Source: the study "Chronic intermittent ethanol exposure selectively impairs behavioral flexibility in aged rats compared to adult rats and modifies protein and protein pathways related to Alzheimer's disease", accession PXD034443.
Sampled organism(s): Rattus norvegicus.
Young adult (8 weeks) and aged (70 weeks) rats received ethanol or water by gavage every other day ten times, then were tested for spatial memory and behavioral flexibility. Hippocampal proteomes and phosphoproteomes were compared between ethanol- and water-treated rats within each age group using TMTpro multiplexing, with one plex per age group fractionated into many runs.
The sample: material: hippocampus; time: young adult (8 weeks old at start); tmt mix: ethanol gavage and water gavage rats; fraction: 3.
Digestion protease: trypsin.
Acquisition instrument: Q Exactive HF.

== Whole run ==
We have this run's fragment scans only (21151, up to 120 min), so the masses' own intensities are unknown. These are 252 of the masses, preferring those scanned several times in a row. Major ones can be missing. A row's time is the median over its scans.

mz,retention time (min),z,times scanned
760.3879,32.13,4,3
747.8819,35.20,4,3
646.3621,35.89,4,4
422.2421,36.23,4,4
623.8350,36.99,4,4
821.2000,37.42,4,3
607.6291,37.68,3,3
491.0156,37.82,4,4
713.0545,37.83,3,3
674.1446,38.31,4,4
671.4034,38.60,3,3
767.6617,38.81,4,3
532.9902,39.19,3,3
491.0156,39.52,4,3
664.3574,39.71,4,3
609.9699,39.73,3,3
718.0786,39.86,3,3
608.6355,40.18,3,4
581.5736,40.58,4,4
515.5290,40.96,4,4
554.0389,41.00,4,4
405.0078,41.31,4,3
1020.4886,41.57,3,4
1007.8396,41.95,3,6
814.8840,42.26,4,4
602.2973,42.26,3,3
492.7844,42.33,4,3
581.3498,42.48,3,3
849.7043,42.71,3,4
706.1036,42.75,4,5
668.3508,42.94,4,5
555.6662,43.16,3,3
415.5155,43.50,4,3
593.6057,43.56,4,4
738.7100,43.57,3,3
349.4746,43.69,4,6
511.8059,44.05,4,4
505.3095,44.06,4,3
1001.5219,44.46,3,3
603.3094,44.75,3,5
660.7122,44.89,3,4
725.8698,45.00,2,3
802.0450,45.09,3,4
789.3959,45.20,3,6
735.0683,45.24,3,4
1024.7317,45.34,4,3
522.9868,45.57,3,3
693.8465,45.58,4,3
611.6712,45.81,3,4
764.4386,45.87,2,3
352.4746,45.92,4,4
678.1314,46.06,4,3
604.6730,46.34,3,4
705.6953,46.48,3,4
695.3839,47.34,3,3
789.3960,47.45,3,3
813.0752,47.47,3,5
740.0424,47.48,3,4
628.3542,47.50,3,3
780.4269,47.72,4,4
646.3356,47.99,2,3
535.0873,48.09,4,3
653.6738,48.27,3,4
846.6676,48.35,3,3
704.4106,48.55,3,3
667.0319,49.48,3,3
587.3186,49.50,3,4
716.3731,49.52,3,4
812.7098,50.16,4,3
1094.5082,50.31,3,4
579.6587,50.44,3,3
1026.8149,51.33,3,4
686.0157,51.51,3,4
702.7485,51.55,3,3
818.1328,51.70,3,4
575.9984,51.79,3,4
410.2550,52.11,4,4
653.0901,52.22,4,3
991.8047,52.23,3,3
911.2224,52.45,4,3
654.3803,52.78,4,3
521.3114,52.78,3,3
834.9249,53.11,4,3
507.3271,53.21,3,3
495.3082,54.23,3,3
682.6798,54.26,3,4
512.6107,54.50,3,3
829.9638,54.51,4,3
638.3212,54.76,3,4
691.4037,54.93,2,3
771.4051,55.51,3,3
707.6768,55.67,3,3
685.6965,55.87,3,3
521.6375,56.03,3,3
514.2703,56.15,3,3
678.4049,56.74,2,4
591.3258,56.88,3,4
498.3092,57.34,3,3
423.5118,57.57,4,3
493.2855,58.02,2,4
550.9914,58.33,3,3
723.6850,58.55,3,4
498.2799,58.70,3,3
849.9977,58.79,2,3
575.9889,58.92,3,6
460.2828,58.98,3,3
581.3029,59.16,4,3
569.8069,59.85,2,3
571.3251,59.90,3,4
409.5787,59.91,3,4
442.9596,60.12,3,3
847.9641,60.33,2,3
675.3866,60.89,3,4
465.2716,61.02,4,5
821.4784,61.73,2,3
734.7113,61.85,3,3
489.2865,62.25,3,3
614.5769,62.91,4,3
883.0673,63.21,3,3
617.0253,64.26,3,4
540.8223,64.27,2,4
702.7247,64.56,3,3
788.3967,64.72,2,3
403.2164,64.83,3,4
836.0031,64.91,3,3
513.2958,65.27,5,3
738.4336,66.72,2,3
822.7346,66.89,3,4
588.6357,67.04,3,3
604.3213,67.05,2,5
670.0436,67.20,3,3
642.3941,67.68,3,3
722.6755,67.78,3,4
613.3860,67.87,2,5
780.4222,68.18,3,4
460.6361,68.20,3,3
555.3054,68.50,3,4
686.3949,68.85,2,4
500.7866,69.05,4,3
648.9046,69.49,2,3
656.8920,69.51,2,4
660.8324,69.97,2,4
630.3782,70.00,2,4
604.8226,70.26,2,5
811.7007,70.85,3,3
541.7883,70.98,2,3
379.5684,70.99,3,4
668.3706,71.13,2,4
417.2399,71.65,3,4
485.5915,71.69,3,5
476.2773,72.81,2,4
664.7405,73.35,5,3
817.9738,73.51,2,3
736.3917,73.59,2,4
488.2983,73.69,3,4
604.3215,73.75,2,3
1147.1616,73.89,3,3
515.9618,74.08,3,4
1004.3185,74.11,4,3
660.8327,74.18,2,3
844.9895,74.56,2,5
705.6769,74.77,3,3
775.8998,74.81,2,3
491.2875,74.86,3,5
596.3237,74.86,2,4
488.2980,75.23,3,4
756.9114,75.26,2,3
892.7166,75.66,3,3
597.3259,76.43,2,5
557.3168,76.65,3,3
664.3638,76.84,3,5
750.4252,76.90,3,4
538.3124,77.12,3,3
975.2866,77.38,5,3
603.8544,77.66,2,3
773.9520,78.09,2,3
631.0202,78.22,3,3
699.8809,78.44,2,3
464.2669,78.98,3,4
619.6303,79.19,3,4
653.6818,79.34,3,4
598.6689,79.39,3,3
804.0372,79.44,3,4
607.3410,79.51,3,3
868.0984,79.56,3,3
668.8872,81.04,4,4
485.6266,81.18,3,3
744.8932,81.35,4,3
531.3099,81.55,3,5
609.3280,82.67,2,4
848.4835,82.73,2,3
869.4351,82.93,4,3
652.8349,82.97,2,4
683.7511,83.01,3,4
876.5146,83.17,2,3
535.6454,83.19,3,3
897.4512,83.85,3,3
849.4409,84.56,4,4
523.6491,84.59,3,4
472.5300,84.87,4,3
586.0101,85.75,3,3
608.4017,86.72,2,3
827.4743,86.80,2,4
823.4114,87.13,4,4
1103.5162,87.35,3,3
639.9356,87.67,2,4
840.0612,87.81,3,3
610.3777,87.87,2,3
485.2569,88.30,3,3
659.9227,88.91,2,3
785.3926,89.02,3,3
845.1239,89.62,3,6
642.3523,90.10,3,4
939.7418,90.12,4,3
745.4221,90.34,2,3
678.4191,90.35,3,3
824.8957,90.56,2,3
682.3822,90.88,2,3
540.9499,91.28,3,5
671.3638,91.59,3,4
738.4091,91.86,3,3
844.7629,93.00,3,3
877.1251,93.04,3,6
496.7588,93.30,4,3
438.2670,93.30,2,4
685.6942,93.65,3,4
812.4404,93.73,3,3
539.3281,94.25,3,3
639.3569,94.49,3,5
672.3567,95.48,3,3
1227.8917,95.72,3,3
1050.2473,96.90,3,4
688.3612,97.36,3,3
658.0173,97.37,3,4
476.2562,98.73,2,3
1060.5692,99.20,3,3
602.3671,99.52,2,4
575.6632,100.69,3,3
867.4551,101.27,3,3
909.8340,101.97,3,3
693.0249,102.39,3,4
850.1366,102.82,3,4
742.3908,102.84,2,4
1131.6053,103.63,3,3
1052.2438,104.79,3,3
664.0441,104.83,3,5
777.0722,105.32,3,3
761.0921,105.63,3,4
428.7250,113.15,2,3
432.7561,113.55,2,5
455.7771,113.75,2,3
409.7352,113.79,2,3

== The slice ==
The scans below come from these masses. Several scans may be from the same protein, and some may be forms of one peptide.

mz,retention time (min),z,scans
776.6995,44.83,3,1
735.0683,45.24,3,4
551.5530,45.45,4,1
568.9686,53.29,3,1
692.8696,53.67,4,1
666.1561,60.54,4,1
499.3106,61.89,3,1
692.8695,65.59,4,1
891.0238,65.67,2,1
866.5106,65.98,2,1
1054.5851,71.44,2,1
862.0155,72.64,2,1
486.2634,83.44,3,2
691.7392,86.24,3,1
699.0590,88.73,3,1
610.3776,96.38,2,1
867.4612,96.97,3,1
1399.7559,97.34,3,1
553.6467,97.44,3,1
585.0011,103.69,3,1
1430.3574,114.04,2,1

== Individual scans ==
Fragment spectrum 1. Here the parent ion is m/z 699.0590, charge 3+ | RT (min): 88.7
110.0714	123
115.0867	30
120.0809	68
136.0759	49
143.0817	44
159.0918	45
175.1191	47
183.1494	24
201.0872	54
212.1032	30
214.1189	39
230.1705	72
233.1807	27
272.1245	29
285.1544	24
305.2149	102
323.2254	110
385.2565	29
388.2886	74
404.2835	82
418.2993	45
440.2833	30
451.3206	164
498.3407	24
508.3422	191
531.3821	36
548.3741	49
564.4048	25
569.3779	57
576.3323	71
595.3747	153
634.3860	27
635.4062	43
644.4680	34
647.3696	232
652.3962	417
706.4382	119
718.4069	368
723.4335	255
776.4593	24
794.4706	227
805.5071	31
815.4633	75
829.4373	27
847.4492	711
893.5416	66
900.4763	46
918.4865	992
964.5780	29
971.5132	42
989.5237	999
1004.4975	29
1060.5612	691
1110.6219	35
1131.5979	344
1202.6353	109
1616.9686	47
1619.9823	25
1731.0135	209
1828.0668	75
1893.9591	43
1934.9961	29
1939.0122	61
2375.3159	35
Ranking:
1. (tmtpro)-AAEAAEAAAAAVAAGSGK(tmtpro), very high
Protein: Zinc finger TRAF-type-containing protein 1 (Zftraf1, P0DW89)
Identified fragments: 451.3206 -> y1 | 508.3422 -> y2 | 595.3747 -> y3 | 652.3962 -> y4 | 723.4335 -> y5 | 794.4706 -> y6 | 893.5416 -> y7 | 964.5780 -> y8 | 576.3323 -> b3 | 647.3696 -> b4 | 718.4069 -> b5 | 847.4492 -> b6 | 918.4865 -> b7 | 989.5237 -> b8 | 1060.5612 -> b9 | 1131.5979 -> b10 | 1202.6353 -> b11 | 634.3860 -> y4-H2O | 776.4593 -> y6-H2O | 829.4373 -> b6-H2O | 900.4763 -> b7-H2O | 971.5132 -> b8-H2O | 115.0867 -> AA-CO internal | 143.0817 -> AA internal | 201.0872 -> AE internal | 214.1189 -> AAA internal | 272.1245 -> AEA internal | 285.1544 -> AAAA internal | 305.2149 -> whole tag

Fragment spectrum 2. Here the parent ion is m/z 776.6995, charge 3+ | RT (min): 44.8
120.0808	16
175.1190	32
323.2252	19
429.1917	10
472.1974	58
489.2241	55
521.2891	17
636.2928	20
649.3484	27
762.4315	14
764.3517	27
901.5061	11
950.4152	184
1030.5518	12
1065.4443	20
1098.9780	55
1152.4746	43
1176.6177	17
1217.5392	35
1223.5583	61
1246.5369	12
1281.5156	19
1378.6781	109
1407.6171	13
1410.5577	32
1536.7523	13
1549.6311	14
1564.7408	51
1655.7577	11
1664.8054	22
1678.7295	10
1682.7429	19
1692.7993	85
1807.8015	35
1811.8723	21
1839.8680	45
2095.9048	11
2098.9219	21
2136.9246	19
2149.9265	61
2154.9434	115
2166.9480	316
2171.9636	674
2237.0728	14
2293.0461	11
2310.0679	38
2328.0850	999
Ranking:
1. (tmtpro)-SEQLREESDGEQFPGC(cam)R, very high
Protein: Spondin-1 (Spon1, P35446)
Identified fragments: 175.1190 -> y1 | 489.2241 -> y4 | 636.2928 -> y5 | 764.3517 -> y6 | 950.4152 -> y8 | 1065.4443 -> y9 | 1152.4746 -> y10 | 1281.5156 -> y11 | 1410.5577 -> y12 | 1807.8015 -> y15 | 521.2891 -> b2 | 649.3484 -> b3 | 762.4315 -> b4 | 1176.6177 -> b7 | 1378.6781 -> b9 | 1564.7408 -> b11 | 1692.7993 -> b12 | 1839.8680 -> b13 | 472.1974 -> y4-NH3 | 1549.6311 -> y13-NH3 | 901.5061 -> b5-NH3 | 1030.5518 -> b6-NH3 | 1536.7523 -> a11 | 1664.8054 -> a12 | 1811.8723 -> a13 | 2328.0850 -> prec | 120.0808 -> immonium F

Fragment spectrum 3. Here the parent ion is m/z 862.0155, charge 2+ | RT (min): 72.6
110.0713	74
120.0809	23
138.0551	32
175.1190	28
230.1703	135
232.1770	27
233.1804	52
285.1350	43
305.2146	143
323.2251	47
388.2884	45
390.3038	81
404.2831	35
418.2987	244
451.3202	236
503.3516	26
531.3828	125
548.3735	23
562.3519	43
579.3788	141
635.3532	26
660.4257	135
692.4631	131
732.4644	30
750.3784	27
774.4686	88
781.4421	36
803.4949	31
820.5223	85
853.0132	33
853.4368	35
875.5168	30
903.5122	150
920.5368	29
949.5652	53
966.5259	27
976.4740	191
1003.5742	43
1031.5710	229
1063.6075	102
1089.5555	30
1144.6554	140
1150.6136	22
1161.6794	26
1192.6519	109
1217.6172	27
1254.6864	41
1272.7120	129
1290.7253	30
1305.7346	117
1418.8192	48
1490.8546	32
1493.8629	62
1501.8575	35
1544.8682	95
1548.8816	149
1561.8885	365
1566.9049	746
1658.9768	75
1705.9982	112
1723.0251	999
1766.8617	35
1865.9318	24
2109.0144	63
Ranking:
1. (tmtpro)-LLENEQLQK(tmtpro), very high
Protein: GRIP and coiled-coil domain-containing protein 2 (Gcc2, D3ZZL9)
Identified fragments: 451.3202 -> y1 | 579.3788 -> y2 | 692.4631 -> y3 | 820.5223 -> y4 | 949.5652 -> y5 | 1063.6075 -> y6 | 1192.6519 -> y7 | 1305.7346 -> y8 | 418.2987 -> b1 | 531.3828 -> b2 | 660.4257 -> b3 | 774.4686 -> b4 | 903.5122 -> b5 | 1031.5710 -> b6 | 1144.6554 -> b7 | 1272.7120 -> b8 | 562.3519 -> y2-NH3 | 803.4949 -> y4-NH3 | 390.3038 -> a1 | 875.5168 -> a5 | 1003.5742 -> a6 | 853.0132 -> prec-H2O++ | 1723.0251 -> prec | 305.2146 -> whole tag

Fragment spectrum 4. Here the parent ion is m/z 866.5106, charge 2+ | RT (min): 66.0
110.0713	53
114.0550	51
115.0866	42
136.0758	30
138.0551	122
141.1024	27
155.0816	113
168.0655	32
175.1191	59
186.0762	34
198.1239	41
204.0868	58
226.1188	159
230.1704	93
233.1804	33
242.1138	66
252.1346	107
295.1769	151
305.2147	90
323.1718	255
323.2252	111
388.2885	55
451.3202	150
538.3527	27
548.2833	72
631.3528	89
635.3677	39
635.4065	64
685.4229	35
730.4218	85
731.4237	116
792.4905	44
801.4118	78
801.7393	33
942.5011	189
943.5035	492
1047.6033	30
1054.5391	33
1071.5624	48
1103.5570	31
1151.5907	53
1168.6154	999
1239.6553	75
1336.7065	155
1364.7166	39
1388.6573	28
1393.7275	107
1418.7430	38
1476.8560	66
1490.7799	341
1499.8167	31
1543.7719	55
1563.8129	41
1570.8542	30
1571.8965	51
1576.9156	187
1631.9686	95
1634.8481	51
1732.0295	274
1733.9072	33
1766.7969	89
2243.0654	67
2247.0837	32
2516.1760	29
Ranking:
1. K(tmtpro)SDVEAIFSK(tmtpro), low
2. (tmtpro)-KSDVEAIFSK(tmtpro), very low
The fragments leave the site open.
Protein: Heterogeneous nuclear ribonucleoprotein C (Hnrnpc, G3V9R8), if the peptide is right
Identified fragments for the first candidate: 451.3202 -> y1 | 538.3527 -> y2 | 685.4229 -> y3 | 635.3677 -> b3 | 1047.6033 -> b7 | 305.2147 -> whole tag

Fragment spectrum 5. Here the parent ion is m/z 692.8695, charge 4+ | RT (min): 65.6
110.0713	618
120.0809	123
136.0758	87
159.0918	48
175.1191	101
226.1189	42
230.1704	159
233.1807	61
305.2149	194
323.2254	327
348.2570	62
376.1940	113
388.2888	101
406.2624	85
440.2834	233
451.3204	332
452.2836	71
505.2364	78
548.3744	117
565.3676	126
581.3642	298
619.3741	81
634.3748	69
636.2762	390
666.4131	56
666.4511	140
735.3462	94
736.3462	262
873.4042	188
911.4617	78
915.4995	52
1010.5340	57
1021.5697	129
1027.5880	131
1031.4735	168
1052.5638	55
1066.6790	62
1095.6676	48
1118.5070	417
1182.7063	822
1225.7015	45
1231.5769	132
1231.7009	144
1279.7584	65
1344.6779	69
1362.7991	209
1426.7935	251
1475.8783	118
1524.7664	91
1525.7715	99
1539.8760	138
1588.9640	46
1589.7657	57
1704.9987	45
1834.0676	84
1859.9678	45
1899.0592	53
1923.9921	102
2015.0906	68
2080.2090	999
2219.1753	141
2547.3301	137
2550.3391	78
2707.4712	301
Ranking:
1. (tmtpro)-TLDK(tmtpro)DPM(ox)LLSGTHVMEGSGR, high
Protein: Isoform XA of Plasma membrane calcium-transporting ATPase 4 (Atp2b4, Q64542-2) (or a close relative)
Identified fragments: 175.1191 -> y1 | 376.1940 -> y4 | 505.2364 -> y5 | 636.2762 -> y6 | 735.3462 -> y7 | 406.2624 -> b1 | 634.3748 -> b3 | 1066.6790 -> b4 | 110.0713 -> immonium H | 305.2149 -> whole tag

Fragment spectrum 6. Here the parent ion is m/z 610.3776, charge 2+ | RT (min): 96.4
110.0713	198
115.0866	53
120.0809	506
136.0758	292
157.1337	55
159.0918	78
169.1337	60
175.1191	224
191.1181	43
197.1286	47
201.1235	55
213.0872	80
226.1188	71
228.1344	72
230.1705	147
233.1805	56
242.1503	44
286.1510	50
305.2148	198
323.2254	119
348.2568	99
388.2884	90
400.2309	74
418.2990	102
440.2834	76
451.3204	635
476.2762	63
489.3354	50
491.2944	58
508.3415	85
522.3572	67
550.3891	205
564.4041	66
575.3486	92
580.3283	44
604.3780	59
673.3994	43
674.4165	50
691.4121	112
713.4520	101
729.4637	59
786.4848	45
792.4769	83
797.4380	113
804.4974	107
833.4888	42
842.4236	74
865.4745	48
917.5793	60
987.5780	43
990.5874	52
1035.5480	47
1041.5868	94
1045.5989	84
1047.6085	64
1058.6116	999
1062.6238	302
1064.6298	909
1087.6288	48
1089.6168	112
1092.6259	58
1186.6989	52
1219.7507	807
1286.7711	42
Ranking:
1. (tmtpro)-WLSLLQR, high
Protein: Rho GTPase-activating protein 20 (Arhgap20, Q6REY9)
Identified fragments: 175.1191 -> y1 | 729.4637 -> y6 | 491.2944 -> b1 | 604.3780 -> b2 | 691.4121 -> b3 | 804.4974 -> b4 | 917.5793 -> b5 | 286.1510 -> y2-NH3 | 673.3994 -> b3-H2O | 786.4848 -> b4-H2O | 1219.7507 -> prec | 159.0918 -> immonium W | 305.2148 -> whole tag

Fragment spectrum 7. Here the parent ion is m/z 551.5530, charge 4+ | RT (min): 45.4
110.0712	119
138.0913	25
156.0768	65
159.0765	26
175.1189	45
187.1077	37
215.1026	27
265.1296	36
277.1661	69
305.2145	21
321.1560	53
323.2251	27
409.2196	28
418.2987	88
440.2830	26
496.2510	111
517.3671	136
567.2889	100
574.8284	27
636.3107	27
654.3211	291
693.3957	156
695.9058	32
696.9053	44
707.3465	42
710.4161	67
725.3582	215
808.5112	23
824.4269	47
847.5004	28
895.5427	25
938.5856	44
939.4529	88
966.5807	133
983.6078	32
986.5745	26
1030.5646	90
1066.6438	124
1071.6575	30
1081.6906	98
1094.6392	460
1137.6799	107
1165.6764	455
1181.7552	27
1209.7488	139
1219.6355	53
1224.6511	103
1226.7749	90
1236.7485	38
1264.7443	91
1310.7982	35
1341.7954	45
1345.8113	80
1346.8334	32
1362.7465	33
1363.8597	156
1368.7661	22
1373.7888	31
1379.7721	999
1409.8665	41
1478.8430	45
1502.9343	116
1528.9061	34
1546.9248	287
Ranking:
1. (tmtpro)-RPLHSAQAVDVASASSFR, very high
Protein: Aminopeptidase B (Rnpep, O09175)
Identified fragments: 175.1189 -> y1 | 409.2196 -> y3 | 496.2510 -> y4 | 567.2889 -> y5 | 654.3211 -> y6 | 725.3582 -> y7 | 824.4269 -> y8 | 939.4529 -> y9 | 808.5112 -> b4 | 895.5427 -> b5 | 966.5807 -> b6 | 1094.6392 -> b7 | 1165.6764 -> b8 | 1264.7443 -> b9 | 1379.7721 -> b10 | 1478.8430 -> b11 | 636.3107 -> y6-H2O | 707.3465 -> y7-H2O | 574.8284 -> b8-NH3++ | 1362.7465 -> b10-NH3 | 938.5856 -> a6 | 1066.6438 -> a7 | 1137.6799 -> a8 | 1236.7485 -> a9 | 159.0765 -> SA internal | 187.1077 -> VD-CO internal | 215.1026 -> VD internal | 110.0712 -> immonium H | 305.2145 -> whole tag

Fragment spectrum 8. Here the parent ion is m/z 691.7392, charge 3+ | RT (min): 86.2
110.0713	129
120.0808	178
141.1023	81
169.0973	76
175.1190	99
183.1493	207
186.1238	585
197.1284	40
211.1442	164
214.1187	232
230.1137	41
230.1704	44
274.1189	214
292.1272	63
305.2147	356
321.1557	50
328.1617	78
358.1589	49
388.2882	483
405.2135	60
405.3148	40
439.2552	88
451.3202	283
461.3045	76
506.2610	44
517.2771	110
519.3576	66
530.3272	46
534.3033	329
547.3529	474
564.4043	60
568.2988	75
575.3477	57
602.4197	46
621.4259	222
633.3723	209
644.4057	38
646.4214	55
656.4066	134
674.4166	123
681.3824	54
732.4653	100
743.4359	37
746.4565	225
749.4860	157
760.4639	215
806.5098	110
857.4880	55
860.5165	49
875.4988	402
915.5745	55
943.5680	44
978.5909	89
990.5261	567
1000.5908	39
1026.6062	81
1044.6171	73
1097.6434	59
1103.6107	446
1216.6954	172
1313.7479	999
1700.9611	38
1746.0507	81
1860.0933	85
Ranking:
1. NVNK(tmtpro)PLLDEIVPVYR, very high
Protein: Golgi resident protein GCP60 (Acbd3, A6JGH4)
Identified fragments: 175.1190 -> y1 | 534.3033 -> y4 | 633.3723 -> y5 | 746.4565 -> y6 | 875.4988 -> y7 | 990.5261 -> y8 | 1103.6107 -> y9 | 1216.6954 -> y10 | 1313.7479 -> y11 | 1746.0507 -> y12 | 1860.0933 -> y13 | 214.1187 -> b2 | 328.1617 -> b3 | 760.4639 -> b4 | 321.1557 -> y2-NH3 | 517.2771 -> y4-NH3 | 857.4880 -> y7-H2O | 743.4359 -> b4-NH3 | 186.1238 -> a2 | 732.4653 -> a4 | 183.1493 -> PL-CO internal | 197.1284 -> VP internal | 211.1442 -> PL internal | 358.1589 -> LDE internal | 439.2552 -> PLLD internal | 519.3576 -> NK(tmtpro)-CO internal | 547.3529 -> NK(tmtpro) internal | 568.2988 -> PLLDE internal | 644.4057 -> NK(tmtpro)P internal | 646.4214 -> VNK(tmtpro) internal | 681.3824 -> PLLDEI internal | 305.2147 -> whole tag

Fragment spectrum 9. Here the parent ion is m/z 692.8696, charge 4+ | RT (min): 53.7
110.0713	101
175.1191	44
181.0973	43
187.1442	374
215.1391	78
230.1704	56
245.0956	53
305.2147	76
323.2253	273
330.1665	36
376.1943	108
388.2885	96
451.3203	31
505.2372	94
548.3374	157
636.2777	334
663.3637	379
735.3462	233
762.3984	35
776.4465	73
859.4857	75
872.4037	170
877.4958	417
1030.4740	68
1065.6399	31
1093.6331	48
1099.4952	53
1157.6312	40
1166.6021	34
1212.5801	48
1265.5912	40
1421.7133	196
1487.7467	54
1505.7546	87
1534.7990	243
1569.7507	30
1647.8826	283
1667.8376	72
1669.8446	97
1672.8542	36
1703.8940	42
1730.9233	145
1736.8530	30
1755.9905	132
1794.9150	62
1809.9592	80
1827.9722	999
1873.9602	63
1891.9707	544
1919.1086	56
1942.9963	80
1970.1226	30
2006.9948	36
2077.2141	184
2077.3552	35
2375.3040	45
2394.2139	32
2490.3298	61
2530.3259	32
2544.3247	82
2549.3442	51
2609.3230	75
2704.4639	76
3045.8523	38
Same precursor as scan 5, but 12 min earlier. Shared peaks include scan 5's y1, y4, y5, y6 and y7.
Ranking:
1. (tmtpro)-TLDK(tmtpro)DPM(ox)LLSGTHVMEGSGR, high
Protein: Isoform XA of Plasma membrane calcium-transporting ATPase 4 (Atp2b4, Q64542-2) (or a close relative)
Identified fragments: 175.1191 -> y1 | 376.1943 -> y4 | 505.2372 -> y5 | 636.2777 -> y6 | 735.3462 -> y7 | 872.4037 -> y8 | 1030.4740 -> y10 | 1099.4952 -> y11-H2O | 1212.5801 -> y12-H2O | 1569.7507 -> y15-H2O | 1970.1226 -> b13-CH4SO | 110.0713 -> immonium H | 305.2147 -> whole tag

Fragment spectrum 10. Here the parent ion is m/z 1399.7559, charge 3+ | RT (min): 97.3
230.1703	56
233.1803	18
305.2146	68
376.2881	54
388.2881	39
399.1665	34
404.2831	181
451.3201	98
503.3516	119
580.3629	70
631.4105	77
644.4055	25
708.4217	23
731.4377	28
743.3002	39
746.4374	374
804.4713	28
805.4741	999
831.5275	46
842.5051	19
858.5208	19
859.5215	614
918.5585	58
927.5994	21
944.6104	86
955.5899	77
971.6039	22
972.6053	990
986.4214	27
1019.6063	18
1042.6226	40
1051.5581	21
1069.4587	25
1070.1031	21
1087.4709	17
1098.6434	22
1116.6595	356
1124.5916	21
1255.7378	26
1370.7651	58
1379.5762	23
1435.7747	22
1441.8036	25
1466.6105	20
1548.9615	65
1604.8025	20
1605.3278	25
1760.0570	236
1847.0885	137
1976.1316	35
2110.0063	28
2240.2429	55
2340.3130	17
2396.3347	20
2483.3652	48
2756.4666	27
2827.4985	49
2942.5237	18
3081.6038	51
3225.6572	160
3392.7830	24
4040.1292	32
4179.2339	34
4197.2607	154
Ranking:
1. (tmtpro)-VVQDLIPWDAGTDSGVTYESPNK(tmtpro)PTIPQEK(tmtpro), very high
Protein: Spondin-1 (Spon1, P35446)
Identified fragments: 451.3201 -> y1 | 580.3629 -> y2 | 708.4217 -> y3 | 805.4741 -> y4 | 918.5585 -> y5 | 1019.6063 -> y6 | 1116.6595 -> y7 | 1548.9615 -> y8 | 1760.0570 -> y10 | 1847.0885 -> y11 | 1976.1316 -> y12 | 1070.1031 -> y13++ | 2240.2429 -> y14 | 2396.3347 -> y16 | 2483.3652 -> y17 | 2756.4666 -> y20 | 2827.4985 -> y21 | 2942.5237 -> y22 | 3225.6572 -> y24 | 404.2831 -> b1 | 503.3516 -> b2 | 631.4105 -> b3 | 746.4374 -> b4 | 859.5215 -> b5 | 972.6053 -> b6 | 1255.7378 -> b8 | 1370.7651 -> b9 | 1441.8036 -> b10 | 3081.6038 -> b23 | 3392.7830 -> b26 | 1098.6434 -> y7-H2O | 376.2881 -> a1 | 831.5275 -> a5 | 944.6104 -> a6 | 4197.2607 -> prec | 399.1665 -> PWD internal | 644.4055 -> PNK(tmtpro) internal | 731.4377 -> SPNK(tmtpro) internal | 842.5051 -> PNK(tmtpro)PT internal | 955.5899 -> PNK(tmtpro)PTI internal | 305.2146 -> whole tag

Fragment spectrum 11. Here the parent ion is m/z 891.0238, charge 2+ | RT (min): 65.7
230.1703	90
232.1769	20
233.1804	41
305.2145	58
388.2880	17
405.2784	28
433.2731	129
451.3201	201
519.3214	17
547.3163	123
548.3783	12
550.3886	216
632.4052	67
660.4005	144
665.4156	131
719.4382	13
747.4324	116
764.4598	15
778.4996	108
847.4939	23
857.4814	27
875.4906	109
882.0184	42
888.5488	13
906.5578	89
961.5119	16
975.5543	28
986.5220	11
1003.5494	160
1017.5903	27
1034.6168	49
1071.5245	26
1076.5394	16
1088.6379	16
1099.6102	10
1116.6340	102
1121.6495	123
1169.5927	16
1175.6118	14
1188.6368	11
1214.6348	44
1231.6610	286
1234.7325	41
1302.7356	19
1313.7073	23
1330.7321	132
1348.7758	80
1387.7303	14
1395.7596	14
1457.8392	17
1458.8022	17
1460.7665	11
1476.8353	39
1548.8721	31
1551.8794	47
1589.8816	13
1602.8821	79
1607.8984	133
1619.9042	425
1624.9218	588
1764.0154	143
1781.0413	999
Ranking:
1. (tmtpro)-QNLSQQLDVK(tmtpro), very high
Protein: Isoform XA of Plasma membrane calcium-transporting ATPase 4 (Atp2b4, Q64542-2)
Identified fragments: 451.3201 -> y1 | 550.3886 -> y2 | 665.4156 -> y3 | 778.4996 -> y4 | 906.5578 -> y5 | 1034.6168 -> y6 | 1121.6495 -> y7 | 1234.7325 -> y8 | 1348.7758 -> y9 | 433.2731 -> b1 | 547.3163 -> b2 | 660.4005 -> b3 | 747.4324 -> b4 | 875.4906 -> b5 | 1003.5494 -> b6 | 1116.6340 -> b7 | 1231.6610 -> b8 | 1330.7321 -> b9 | 888.5488 -> y5-H2O | 1017.5903 -> y6-NH3 | 857.4814 -> b5-H2O | 986.5220 -> b6-NH3 | 1099.6102 -> b7-NH3 | 1214.6348 -> b8-NH3 | 1313.7073 -> b9-NH3 | 405.2784 -> a1 | 519.3214 -> a2 | 632.4052 -> a3 | 719.4382 -> a4 | 847.4939 -> a5 | 975.5543 -> a6 | 1088.6379 -> a7 | 1302.7356 -> a9 | 882.0184 -> prec-H2O++ | 1781.0413 -> prec | 305.2145 -> whole tag

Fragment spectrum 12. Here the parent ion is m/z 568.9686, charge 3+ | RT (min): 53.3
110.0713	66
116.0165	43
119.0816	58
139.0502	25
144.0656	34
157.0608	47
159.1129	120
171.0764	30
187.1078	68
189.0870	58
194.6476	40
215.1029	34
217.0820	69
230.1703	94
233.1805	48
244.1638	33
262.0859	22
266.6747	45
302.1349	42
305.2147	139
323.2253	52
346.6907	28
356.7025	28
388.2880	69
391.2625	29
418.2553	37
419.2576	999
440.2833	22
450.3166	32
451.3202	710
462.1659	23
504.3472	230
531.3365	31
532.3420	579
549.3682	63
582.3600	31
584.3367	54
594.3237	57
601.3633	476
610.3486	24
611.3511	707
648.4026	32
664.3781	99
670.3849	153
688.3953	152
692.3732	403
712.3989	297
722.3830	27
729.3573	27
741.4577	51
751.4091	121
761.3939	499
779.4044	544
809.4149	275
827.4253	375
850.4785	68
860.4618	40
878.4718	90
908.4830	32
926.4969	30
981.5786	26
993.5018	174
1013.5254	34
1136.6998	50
Ranking:
1. (tmtpro)-NIC(cam)SVDTC(cam)K(tmtpro), very high
Protein: Exo/endonuclease G (Exog, A0ABK0LY75)
Identified fragments: 451.3202 -> y1 | 611.3511 -> y2 | 712.3989 -> y3 | 356.7025 -> y3++ | 827.4253 -> y4 | 926.4969 -> y5 | 1013.5254 -> y6 | 419.2576 -> b1 | 532.3420 -> b2 | 692.3732 -> b3 | 779.4044 -> b4 | 878.4718 -> b5 | 993.5018 -> b6 | 594.3237 -> y2-NH3 | 809.4149 -> y4-H2O | 908.4830 -> y5-H2O | 761.3939 -> b4-H2O | 860.4618 -> b5-H2O | 391.2625 -> a1 | 504.3472 -> a2 | 664.3781 -> a3 | 751.4091 -> a4 | 850.4785 -> a5 | 159.1129 -> SV-CO internal | 187.1078 -> SV internal | 189.0870 -> DT-CO internal | 215.1029 -> VD internal | 217.0820 -> DT internal | 262.0859 -> TC(cam) internal | 302.1349 -> SVD internal | 462.1659 -> C(cam)SVD internal | 305.2147 -> whole tag

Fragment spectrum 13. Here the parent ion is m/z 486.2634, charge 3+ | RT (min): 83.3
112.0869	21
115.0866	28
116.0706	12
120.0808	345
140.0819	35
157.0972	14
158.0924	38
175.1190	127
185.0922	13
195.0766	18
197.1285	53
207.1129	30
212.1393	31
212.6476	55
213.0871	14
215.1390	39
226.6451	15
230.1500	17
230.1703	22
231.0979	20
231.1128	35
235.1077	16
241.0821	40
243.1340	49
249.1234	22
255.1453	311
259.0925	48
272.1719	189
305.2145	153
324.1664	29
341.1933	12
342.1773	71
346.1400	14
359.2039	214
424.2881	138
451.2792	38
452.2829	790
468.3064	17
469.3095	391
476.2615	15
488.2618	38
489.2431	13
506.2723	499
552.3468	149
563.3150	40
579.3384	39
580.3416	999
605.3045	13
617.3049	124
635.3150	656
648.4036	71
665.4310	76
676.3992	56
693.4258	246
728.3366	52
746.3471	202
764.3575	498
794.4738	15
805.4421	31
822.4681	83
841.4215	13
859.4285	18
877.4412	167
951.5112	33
Ranking:
1. (tmtpro)-FQLEEFSPR, very high
Protein: Cell adhesion molecule 4 (Cadm4, Q1WIM1)
Identified fragments: 175.1190 -> y1 | 272.1719 -> y2 | 359.2039 -> y3 | 506.2723 -> y4 | 635.3150 -> y5 | 764.3575 -> y6 | 877.4412 -> y7 | 452.2829 -> b1 | 580.3416 -> b2 | 693.4258 -> b3 | 822.4681 -> b4 | 951.5112 -> b5 | 158.0924 -> y1-NH3 | 255.1453 -> y2-NH3 | 341.1933 -> y3-H2O | 342.1773 -> y3-NH3 | 488.2618 -> y4-H2O | 489.2431 -> y4-NH3 | 617.3049 -> y5-H2O | 746.3471 -> y6-H2O | 859.4285 -> y7-H2O | 563.3150 -> b2-NH3 | 676.3992 -> b3-NH3 | 805.4421 -> b4-NH3 | 424.2881 -> a1 | 552.3468 -> a2 | 665.4310 -> a3 | 794.4738 -> a4 | 157.0972 -> SP-CO internal | 185.0922 -> SP internal | 207.1129 -> FS-CO internal | 215.1390 -> LE-CO internal | 231.0979 -> EE-CO internal | 235.1077 -> FS internal | 241.0821 -> EE-H2O internal | 243.1340 -> LE internal | 259.0925 -> EE internal | 112.0869 -> immonium R-NH3 | 120.0808 -> immonium F | 305.2145 -> whole tag

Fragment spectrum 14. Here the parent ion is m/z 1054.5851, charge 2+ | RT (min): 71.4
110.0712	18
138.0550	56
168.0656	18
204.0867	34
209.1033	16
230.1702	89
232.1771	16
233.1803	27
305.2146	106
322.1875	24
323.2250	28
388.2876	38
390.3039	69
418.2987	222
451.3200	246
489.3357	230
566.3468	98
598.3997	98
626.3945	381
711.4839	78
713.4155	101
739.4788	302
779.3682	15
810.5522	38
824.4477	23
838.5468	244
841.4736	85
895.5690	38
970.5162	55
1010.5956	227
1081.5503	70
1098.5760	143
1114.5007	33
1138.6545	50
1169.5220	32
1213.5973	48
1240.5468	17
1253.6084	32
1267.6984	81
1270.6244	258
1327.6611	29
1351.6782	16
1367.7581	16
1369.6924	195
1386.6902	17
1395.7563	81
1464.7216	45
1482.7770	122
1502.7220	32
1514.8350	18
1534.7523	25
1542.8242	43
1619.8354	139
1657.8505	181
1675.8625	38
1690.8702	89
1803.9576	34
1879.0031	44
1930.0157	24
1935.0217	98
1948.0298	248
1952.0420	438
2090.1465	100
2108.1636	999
Ranking:
1. (tmtpro)-LAHLVGDQEQFDK(tmtpro), very high
Protein: Aminopeptidase B (Rnpep, O09175)
Identified fragments: 451.3200 -> y1 | 566.3468 -> y2 | 713.4155 -> y3 | 841.4736 -> y4 | 970.5162 -> y5 | 1098.5760 -> y6 | 1213.5973 -> y7 | 1270.6244 -> y8 | 1369.6924 -> y9 | 1482.7770 -> y10 | 1619.8354 -> y11 | 1690.8702 -> y12 | 418.2987 -> b1 | 489.3357 -> b2 | 626.3945 -> b3 | 739.4788 -> b4 | 838.5468 -> b5 | 895.5690 -> b6 | 1010.5956 -> b7 | 1138.6545 -> b8 | 1267.6984 -> b9 | 1395.7563 -> b10 | 1542.8242 -> b11 | 1657.8505 -> b12 | 824.4477 -> y4-NH3 | 1081.5503 -> y6-NH3 | 1253.6084 -> y8-NH3 | 1351.6782 -> y9-H2O | 390.3039 -> a1 | 598.3997 -> a3 | 711.4839 -> a4 | 810.5522 -> a5 | 1367.7581 -> a10 | 1514.8350 -> a11 | 2108.1636 -> prec | 209.1033 -> AH internal | 322.1875 -> AHL internal | 110.0712 -> immonium H | 305.2146 -> whole tag

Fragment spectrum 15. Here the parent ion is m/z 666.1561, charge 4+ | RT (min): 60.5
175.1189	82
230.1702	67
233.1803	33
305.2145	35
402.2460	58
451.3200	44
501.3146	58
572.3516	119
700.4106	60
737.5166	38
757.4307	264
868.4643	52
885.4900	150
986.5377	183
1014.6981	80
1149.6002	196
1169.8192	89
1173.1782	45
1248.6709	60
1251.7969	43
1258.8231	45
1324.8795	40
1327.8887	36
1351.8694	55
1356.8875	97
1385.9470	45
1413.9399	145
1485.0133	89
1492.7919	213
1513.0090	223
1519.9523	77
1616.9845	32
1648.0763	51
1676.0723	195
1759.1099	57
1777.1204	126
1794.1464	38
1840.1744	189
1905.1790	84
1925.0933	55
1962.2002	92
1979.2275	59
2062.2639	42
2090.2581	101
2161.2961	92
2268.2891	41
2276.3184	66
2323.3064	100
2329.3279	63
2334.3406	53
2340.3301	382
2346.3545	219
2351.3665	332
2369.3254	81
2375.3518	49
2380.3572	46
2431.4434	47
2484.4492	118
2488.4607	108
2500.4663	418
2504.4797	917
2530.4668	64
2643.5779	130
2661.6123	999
Ranking:
1. (tmtpro)-K(tmtpro)K(tmtpro)PFVYTQGQAVLNR, very high
Protein: Aminopeptidase B (Rnpep, O09175)
Identified fragments: 175.1189 -> y1 | 402.2460 -> y3 | 501.3146 -> y4 | 572.3516 -> y5 | 700.4106 -> y6 | 757.4307 -> y7 | 885.4900 -> y8 | 986.5377 -> y9 | 1149.6002 -> y10 | 1248.6709 -> y11 | 1492.7919 -> y13 | 1925.0933 -> y14 | 737.5166 -> b1 | 1169.8192 -> b2 | 1413.9399 -> b4 | 1513.0090 -> b5 | 1676.0723 -> b6 | 1777.1204 -> b7 | 1905.1790 -> b8 | 1962.2002 -> b9 | 2090.2581 -> b10 | 2161.2961 -> b11 | 868.4643 -> y8-NH3 | 1759.1099 -> b7-H2O | 1385.9470 -> a4 | 1485.0133 -> a5 | 1648.0763 -> a6 | 2062.2639 -> a10 | 2661.6123 -> prec | 305.2145 -> whole tag

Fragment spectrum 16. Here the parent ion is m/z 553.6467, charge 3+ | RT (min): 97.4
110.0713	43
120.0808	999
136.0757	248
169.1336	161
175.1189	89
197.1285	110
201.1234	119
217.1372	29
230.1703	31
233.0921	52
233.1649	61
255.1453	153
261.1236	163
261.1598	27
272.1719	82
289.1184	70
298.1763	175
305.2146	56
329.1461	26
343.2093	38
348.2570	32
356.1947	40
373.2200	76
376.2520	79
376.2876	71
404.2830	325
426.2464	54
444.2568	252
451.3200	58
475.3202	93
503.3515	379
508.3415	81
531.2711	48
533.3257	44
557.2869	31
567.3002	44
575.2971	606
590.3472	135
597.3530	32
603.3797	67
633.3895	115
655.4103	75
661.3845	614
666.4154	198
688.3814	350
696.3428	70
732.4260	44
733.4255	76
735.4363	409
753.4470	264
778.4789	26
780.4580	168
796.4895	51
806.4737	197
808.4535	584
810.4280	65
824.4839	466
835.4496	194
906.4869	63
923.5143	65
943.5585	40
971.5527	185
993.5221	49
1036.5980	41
Ranking:
1. (tmtpro)-VVYSAFLMATPR, very high
Protein: 116 kDa U5 small nuclear ribonucleoprotein component (Eftud2, F1LM66)
Identified fragments: 175.1189 -> y1 | 272.1719 -> y2 | 373.2200 -> y3 | 444.2568 -> y4 | 575.2971 -> y5 | 688.3814 -> y6 | 835.4496 -> y7 | 906.4869 -> y8 | 993.5221 -> y9 | 404.2830 -> b1 | 503.3515 -> b2 | 666.4154 -> b3 | 753.4470 -> b4 | 824.4839 -> b5 | 971.5527 -> b6 | 255.1453 -> y2-NH3 | 356.1947 -> y3-NH3 | 426.2464 -> y4-H2O | 557.2869 -> y5-H2O | 735.4363 -> b4-H2O | 806.4737 -> b5-H2O | 376.2876 -> a1 | 796.4895 -> a5 | 943.5585 -> a6 | 233.1649 -> FL-CO internal | 261.1598 -> FL internal | 120.0808 -> immonium F | 136.0757 -> immonium Y | 305.2146 -> whole tag

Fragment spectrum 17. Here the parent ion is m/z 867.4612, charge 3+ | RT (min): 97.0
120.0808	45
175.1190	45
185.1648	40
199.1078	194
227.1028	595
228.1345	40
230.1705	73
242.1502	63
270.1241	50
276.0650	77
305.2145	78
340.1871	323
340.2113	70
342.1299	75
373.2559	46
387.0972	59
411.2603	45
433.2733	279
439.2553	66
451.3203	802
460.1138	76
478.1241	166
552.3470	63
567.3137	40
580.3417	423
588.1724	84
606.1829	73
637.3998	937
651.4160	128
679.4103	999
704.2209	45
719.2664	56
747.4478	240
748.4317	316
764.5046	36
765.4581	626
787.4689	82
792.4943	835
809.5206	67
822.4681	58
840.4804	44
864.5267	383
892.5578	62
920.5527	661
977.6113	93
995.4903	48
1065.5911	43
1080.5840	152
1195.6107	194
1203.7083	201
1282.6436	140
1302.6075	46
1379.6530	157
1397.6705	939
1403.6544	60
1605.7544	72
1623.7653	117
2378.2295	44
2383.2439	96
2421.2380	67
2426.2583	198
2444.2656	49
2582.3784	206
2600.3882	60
Ranking:
1. (tmtpro)-QFVLQC(cam)DSDPELVQWK(tmtpro), very high
Protein: Beta-adrenergic receptor kinase 1 (Grk2, P26817)
Identified fragments: 451.3203 -> y1 | 637.3998 -> y2 | 765.4581 -> y3 | 864.5267 -> y4 | 977.6113 -> y5 | 1203.7083 -> y7 | 433.2733 -> b1 | 580.3417 -> b2 | 679.4103 -> b3 | 792.4943 -> b4 | 920.5527 -> b5 | 1080.5840 -> b6 | 1195.6107 -> b7 | 1282.6436 -> b8 | 1397.6705 -> b9 | 1623.7653 -> b11 | 747.4478 -> y3-H2O | 748.4317 -> y3-NH3 | 1379.6530 -> b9-H2O | 1605.7544 -> b11-H2O | 552.3470 -> a2 | 651.4160 -> a3 | 764.5046 -> a4 | 892.5578 -> a5 | 199.1078 -> PE-CO internal | 227.1028 -> PE internal | 228.1345 -> VQ internal | 242.1502 -> LQ internal | 276.0650 -> C(cam)D internal | 340.1871 -> PEL internal | 342.1299 -> DPE internal | 439.2553 -> PELV internal | 478.1241 -> C(cam)DSD internal | 567.3137 -> PELVQ internal | 120.0808 -> immonium F | 305.2145 -> whole tag
Further peaks fit a co-eluting peptide: (tmtpro)-LSFTSVGSITSGYSQSSQVFGR (3+, m/z 867.12): 175.1190 -> y1 | 840.4804 -> b5 | 995.4903 -> y9 | 1302.6075 -> y12 | 1403.6544 -> y13

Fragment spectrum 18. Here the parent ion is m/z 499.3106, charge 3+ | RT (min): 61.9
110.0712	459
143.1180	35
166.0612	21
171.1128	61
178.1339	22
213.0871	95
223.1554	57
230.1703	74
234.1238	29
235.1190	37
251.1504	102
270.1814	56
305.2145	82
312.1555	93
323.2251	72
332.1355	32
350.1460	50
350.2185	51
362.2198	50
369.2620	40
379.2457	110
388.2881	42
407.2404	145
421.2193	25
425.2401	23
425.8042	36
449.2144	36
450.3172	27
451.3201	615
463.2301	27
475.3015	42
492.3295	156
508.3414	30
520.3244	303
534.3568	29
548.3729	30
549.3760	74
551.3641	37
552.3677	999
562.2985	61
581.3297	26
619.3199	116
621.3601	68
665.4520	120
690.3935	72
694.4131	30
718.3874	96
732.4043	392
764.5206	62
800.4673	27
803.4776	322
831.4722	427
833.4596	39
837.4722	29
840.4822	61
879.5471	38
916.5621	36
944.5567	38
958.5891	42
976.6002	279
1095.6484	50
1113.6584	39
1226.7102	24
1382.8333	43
Ranking:
1. LGVLHPDVITK(tmtpro), very high
Protein: Phenylalanine--tRNA ligase beta subunit (Farsb, Q68FT7)
Identified fragments: 451.3201 -> y1 | 552.3677 -> y2 | 665.4520 -> y3 | 764.5206 -> y4 | 879.5471 -> y5 | 976.6002 -> y6 | 1113.6584 -> y7 | 1382.8333 -> y10 | 171.1128 -> b2 | 270.1814 -> b3 | 520.3244 -> b5 | 732.4043 -> b7 | 831.4722 -> b8 | 944.5567 -> b9 | 534.3568 -> y2-H2O | 958.5891 -> y6-H2O | 1095.6484 -> y7-H2O | 143.1180 -> a2 | 492.3295 -> a5 | 803.4776 -> a8 | 916.5621 -> a9 | 213.0871 -> PD internal | 223.1554 -> LH-CO internal | 235.1190 -> HP internal | 251.1504 -> LH internal | 312.1555 -> PDV internal | 350.1460 -> HPD internal | 350.2185 -> VLH internal | 407.2404 -> GVLH internal | 425.2401 -> PDVI internal | 449.2144 -> HPDV internal | 463.2301 -> LHPD internal | 110.0712 -> immonium H | 305.2145 -> whole tag

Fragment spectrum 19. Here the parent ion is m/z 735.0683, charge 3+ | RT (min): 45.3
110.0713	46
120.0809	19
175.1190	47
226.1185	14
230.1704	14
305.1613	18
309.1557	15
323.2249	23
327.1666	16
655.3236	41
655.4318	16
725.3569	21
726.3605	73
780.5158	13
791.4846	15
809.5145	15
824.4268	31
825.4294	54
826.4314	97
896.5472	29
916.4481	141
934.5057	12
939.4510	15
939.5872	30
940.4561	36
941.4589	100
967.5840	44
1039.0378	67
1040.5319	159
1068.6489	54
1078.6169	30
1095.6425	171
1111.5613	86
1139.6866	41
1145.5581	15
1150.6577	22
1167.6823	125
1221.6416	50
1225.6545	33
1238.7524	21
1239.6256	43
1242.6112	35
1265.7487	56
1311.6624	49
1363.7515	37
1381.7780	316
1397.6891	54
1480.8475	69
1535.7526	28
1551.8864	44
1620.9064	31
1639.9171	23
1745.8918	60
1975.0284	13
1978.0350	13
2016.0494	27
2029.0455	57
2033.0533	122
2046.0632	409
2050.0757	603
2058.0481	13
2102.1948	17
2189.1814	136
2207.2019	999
Same neutral mass as scan 7, at another charge and at about the same time. The peaks in common include scan 7's y1, y7, y8 and y9.
Ranking:
1. (tmtpro)-RPLHSAQAVDVASASSFR, low
Protein: Aminopeptidase B (Rnpep, O09175), if the peptide is right
Identified fragments: 175.1190 -> y1 | 725.3569 -> y7 | 824.4268 -> y8 | 939.4510 -> y9 | 305.1613 -> y2-NH3 | 791.4846 -> b4-NH3 | 110.0713 -> immonium H | 120.0809 -> immonium F

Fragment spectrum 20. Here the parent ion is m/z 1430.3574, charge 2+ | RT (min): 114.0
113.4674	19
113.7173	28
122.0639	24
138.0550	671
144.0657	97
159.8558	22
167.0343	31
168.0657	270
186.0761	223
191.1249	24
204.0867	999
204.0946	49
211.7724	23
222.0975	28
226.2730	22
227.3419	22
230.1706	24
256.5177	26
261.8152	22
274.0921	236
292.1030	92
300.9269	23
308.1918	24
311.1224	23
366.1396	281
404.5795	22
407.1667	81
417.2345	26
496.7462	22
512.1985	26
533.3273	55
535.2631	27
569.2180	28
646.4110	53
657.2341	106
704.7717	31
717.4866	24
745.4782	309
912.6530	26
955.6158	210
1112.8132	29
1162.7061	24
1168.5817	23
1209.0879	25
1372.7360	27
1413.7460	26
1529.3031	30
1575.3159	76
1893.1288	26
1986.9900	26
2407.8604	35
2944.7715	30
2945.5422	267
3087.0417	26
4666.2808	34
Ranking: not identified

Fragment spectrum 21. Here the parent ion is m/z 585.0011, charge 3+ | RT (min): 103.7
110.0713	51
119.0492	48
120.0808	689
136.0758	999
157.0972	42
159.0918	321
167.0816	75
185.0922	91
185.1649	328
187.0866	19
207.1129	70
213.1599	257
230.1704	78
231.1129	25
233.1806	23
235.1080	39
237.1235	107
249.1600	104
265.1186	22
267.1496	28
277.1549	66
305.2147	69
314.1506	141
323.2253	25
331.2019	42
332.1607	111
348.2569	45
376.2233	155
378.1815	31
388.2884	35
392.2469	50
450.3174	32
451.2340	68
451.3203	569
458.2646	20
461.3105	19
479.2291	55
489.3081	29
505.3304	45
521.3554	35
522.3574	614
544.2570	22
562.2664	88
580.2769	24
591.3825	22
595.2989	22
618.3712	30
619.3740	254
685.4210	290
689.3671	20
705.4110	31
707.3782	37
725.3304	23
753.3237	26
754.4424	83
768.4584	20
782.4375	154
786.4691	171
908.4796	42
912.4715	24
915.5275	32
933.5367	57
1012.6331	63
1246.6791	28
Ranking:
1. VLYLPSFFTYAK(tmtpro), very high
Protein: Mitochondrial carrier homolog 1 (Mtch1, B0BN30)
Identified fragments: 451.3203 -> y1 | 522.3574 -> y2 | 685.4210 -> y3 | 786.4691 -> y4 | 933.5367 -> y5 | 213.1599 -> b2 | 376.2233 -> b3 | 489.3081 -> b4 | 505.3304 -> y2-NH3 | 768.4584 -> y4-H2O | 915.5275 -> y5-H2O | 458.2646 -> y5-H2O++ | 1246.6791 -> y8-H2O | 185.1649 -> a2 | 461.3105 -> a4 | 157.0972 -> PS-CO internal | 167.0816 -> PS-H2O internal | 185.0922 -> PS internal | 207.1129 -> SF-CO internal | 235.1080 -> SF internal | 237.1235 -> TY-CO internal | 249.1600 -> LY-CO internal | 265.1186 -> TY internal | 277.1549 -> LY internal | 314.1506 -> PSF-H2O internal | 332.1607 -> PSF internal | 479.2291 -> PSFF internal | 580.2769 -> PSFFT internal | 120.0808 -> immonium F | 136.0758 -> immonium Y | 305.2147 -> whole tag

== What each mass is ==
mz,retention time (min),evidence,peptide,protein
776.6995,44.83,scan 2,(tmtpro)-SEQLREESDGEQFPGC(cam)R,Spon1
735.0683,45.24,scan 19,(tmtpro)-RPLHSAQAVDVASASSFR (uncertain),"Rnpep, if the peptide is right"
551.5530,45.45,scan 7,(tmtpro)-RPLHSAQAVDVASASSFR,Rnpep
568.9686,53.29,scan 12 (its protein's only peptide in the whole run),(tmtpro)-NIC(cam)SVDTC(cam)K(tmtpro),Exog (rests on one peptide)
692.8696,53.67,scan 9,(tmtpro)-TLDK(tmtpro)DPM(ox)LLSGTHVMEGSGR,Atp2b4 (or a close relative)
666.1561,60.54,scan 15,(tmtpro)-K(tmtpro)K(tmtpro)PFVYTQGQAVLNR,Rnpep
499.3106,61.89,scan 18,LGVLHPDVITK(tmtpro),Farsb
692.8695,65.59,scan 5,(tmtpro)-TLDK(tmtpro)DPM(ox)LLSGTHVMEGSGR,Atp2b4 (or a close relative)
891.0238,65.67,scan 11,(tmtpro)-QNLSQQLDVK(tmtpro),Atp2b4
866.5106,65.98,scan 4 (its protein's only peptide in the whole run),K(tmtpro)SDVEAIFSK(tmtpro) (only a guess),"Hnrnpc, if the peptide is right (rests on one peptide)"
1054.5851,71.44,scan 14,(tmtpro)-LAHLVGDQEQFDK(tmtpro),Rnpep
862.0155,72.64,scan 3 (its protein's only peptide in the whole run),(tmtpro)-LLENEQLQK(tmtpro),Gcc2 (rests on one peptide)
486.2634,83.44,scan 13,(tmtpro)-FQLEEFSPR,Cadm4
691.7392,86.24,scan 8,NVNK(tmtpro)PLLDEIVPVYR,Acbd3
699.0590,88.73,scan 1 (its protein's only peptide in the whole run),(tmtpro)-AAEAAEAAAAAVAAGSGK(tmtpro),Zftraf1 (rests on one peptide)
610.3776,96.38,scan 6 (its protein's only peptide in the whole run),(tmtpro)-WLSLLQR,Arhgap20 (rests on one peptide)
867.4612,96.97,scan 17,(tmtpro)-QFVLQC(cam)DSDPELVQWK(tmtpro),Grk2
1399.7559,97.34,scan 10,(tmtpro)-VVQDLIPWDAGTDSGVTYESPNK(tmtpro)PTIPQEK(tmtpro),Spon1
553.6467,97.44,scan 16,(tmtpro)-VVYSAFLMATPR,Eftud2
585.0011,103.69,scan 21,VLYLPSFFTYAK(tmtpro),Mtch1
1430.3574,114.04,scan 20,unlabelled,-

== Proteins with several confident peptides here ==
- Scans 2 and 10: 2 peptides of Spondin-1 (Spon1, P35446). These scans cover residues 346-375 and 740-756 of its 807 residues.
- Scans 5, 9 and 11: 2 peptides of Isoform XA of Plasma membrane calcium-transporting ATPase 4 (Atp2b4, Q64542-2). These scans cover residues 249-268 and 1123-1132 of its 1169 residues. 1 of the peptides could also come from a close relative.
- Scans 7, 14 and 15: 3 peptides of Aminopeptidase B (Rnpep, O09175). These scans cover residues 15-32, 162-176 and 424-436 of its 650 residues. Scan 19 may belong here too.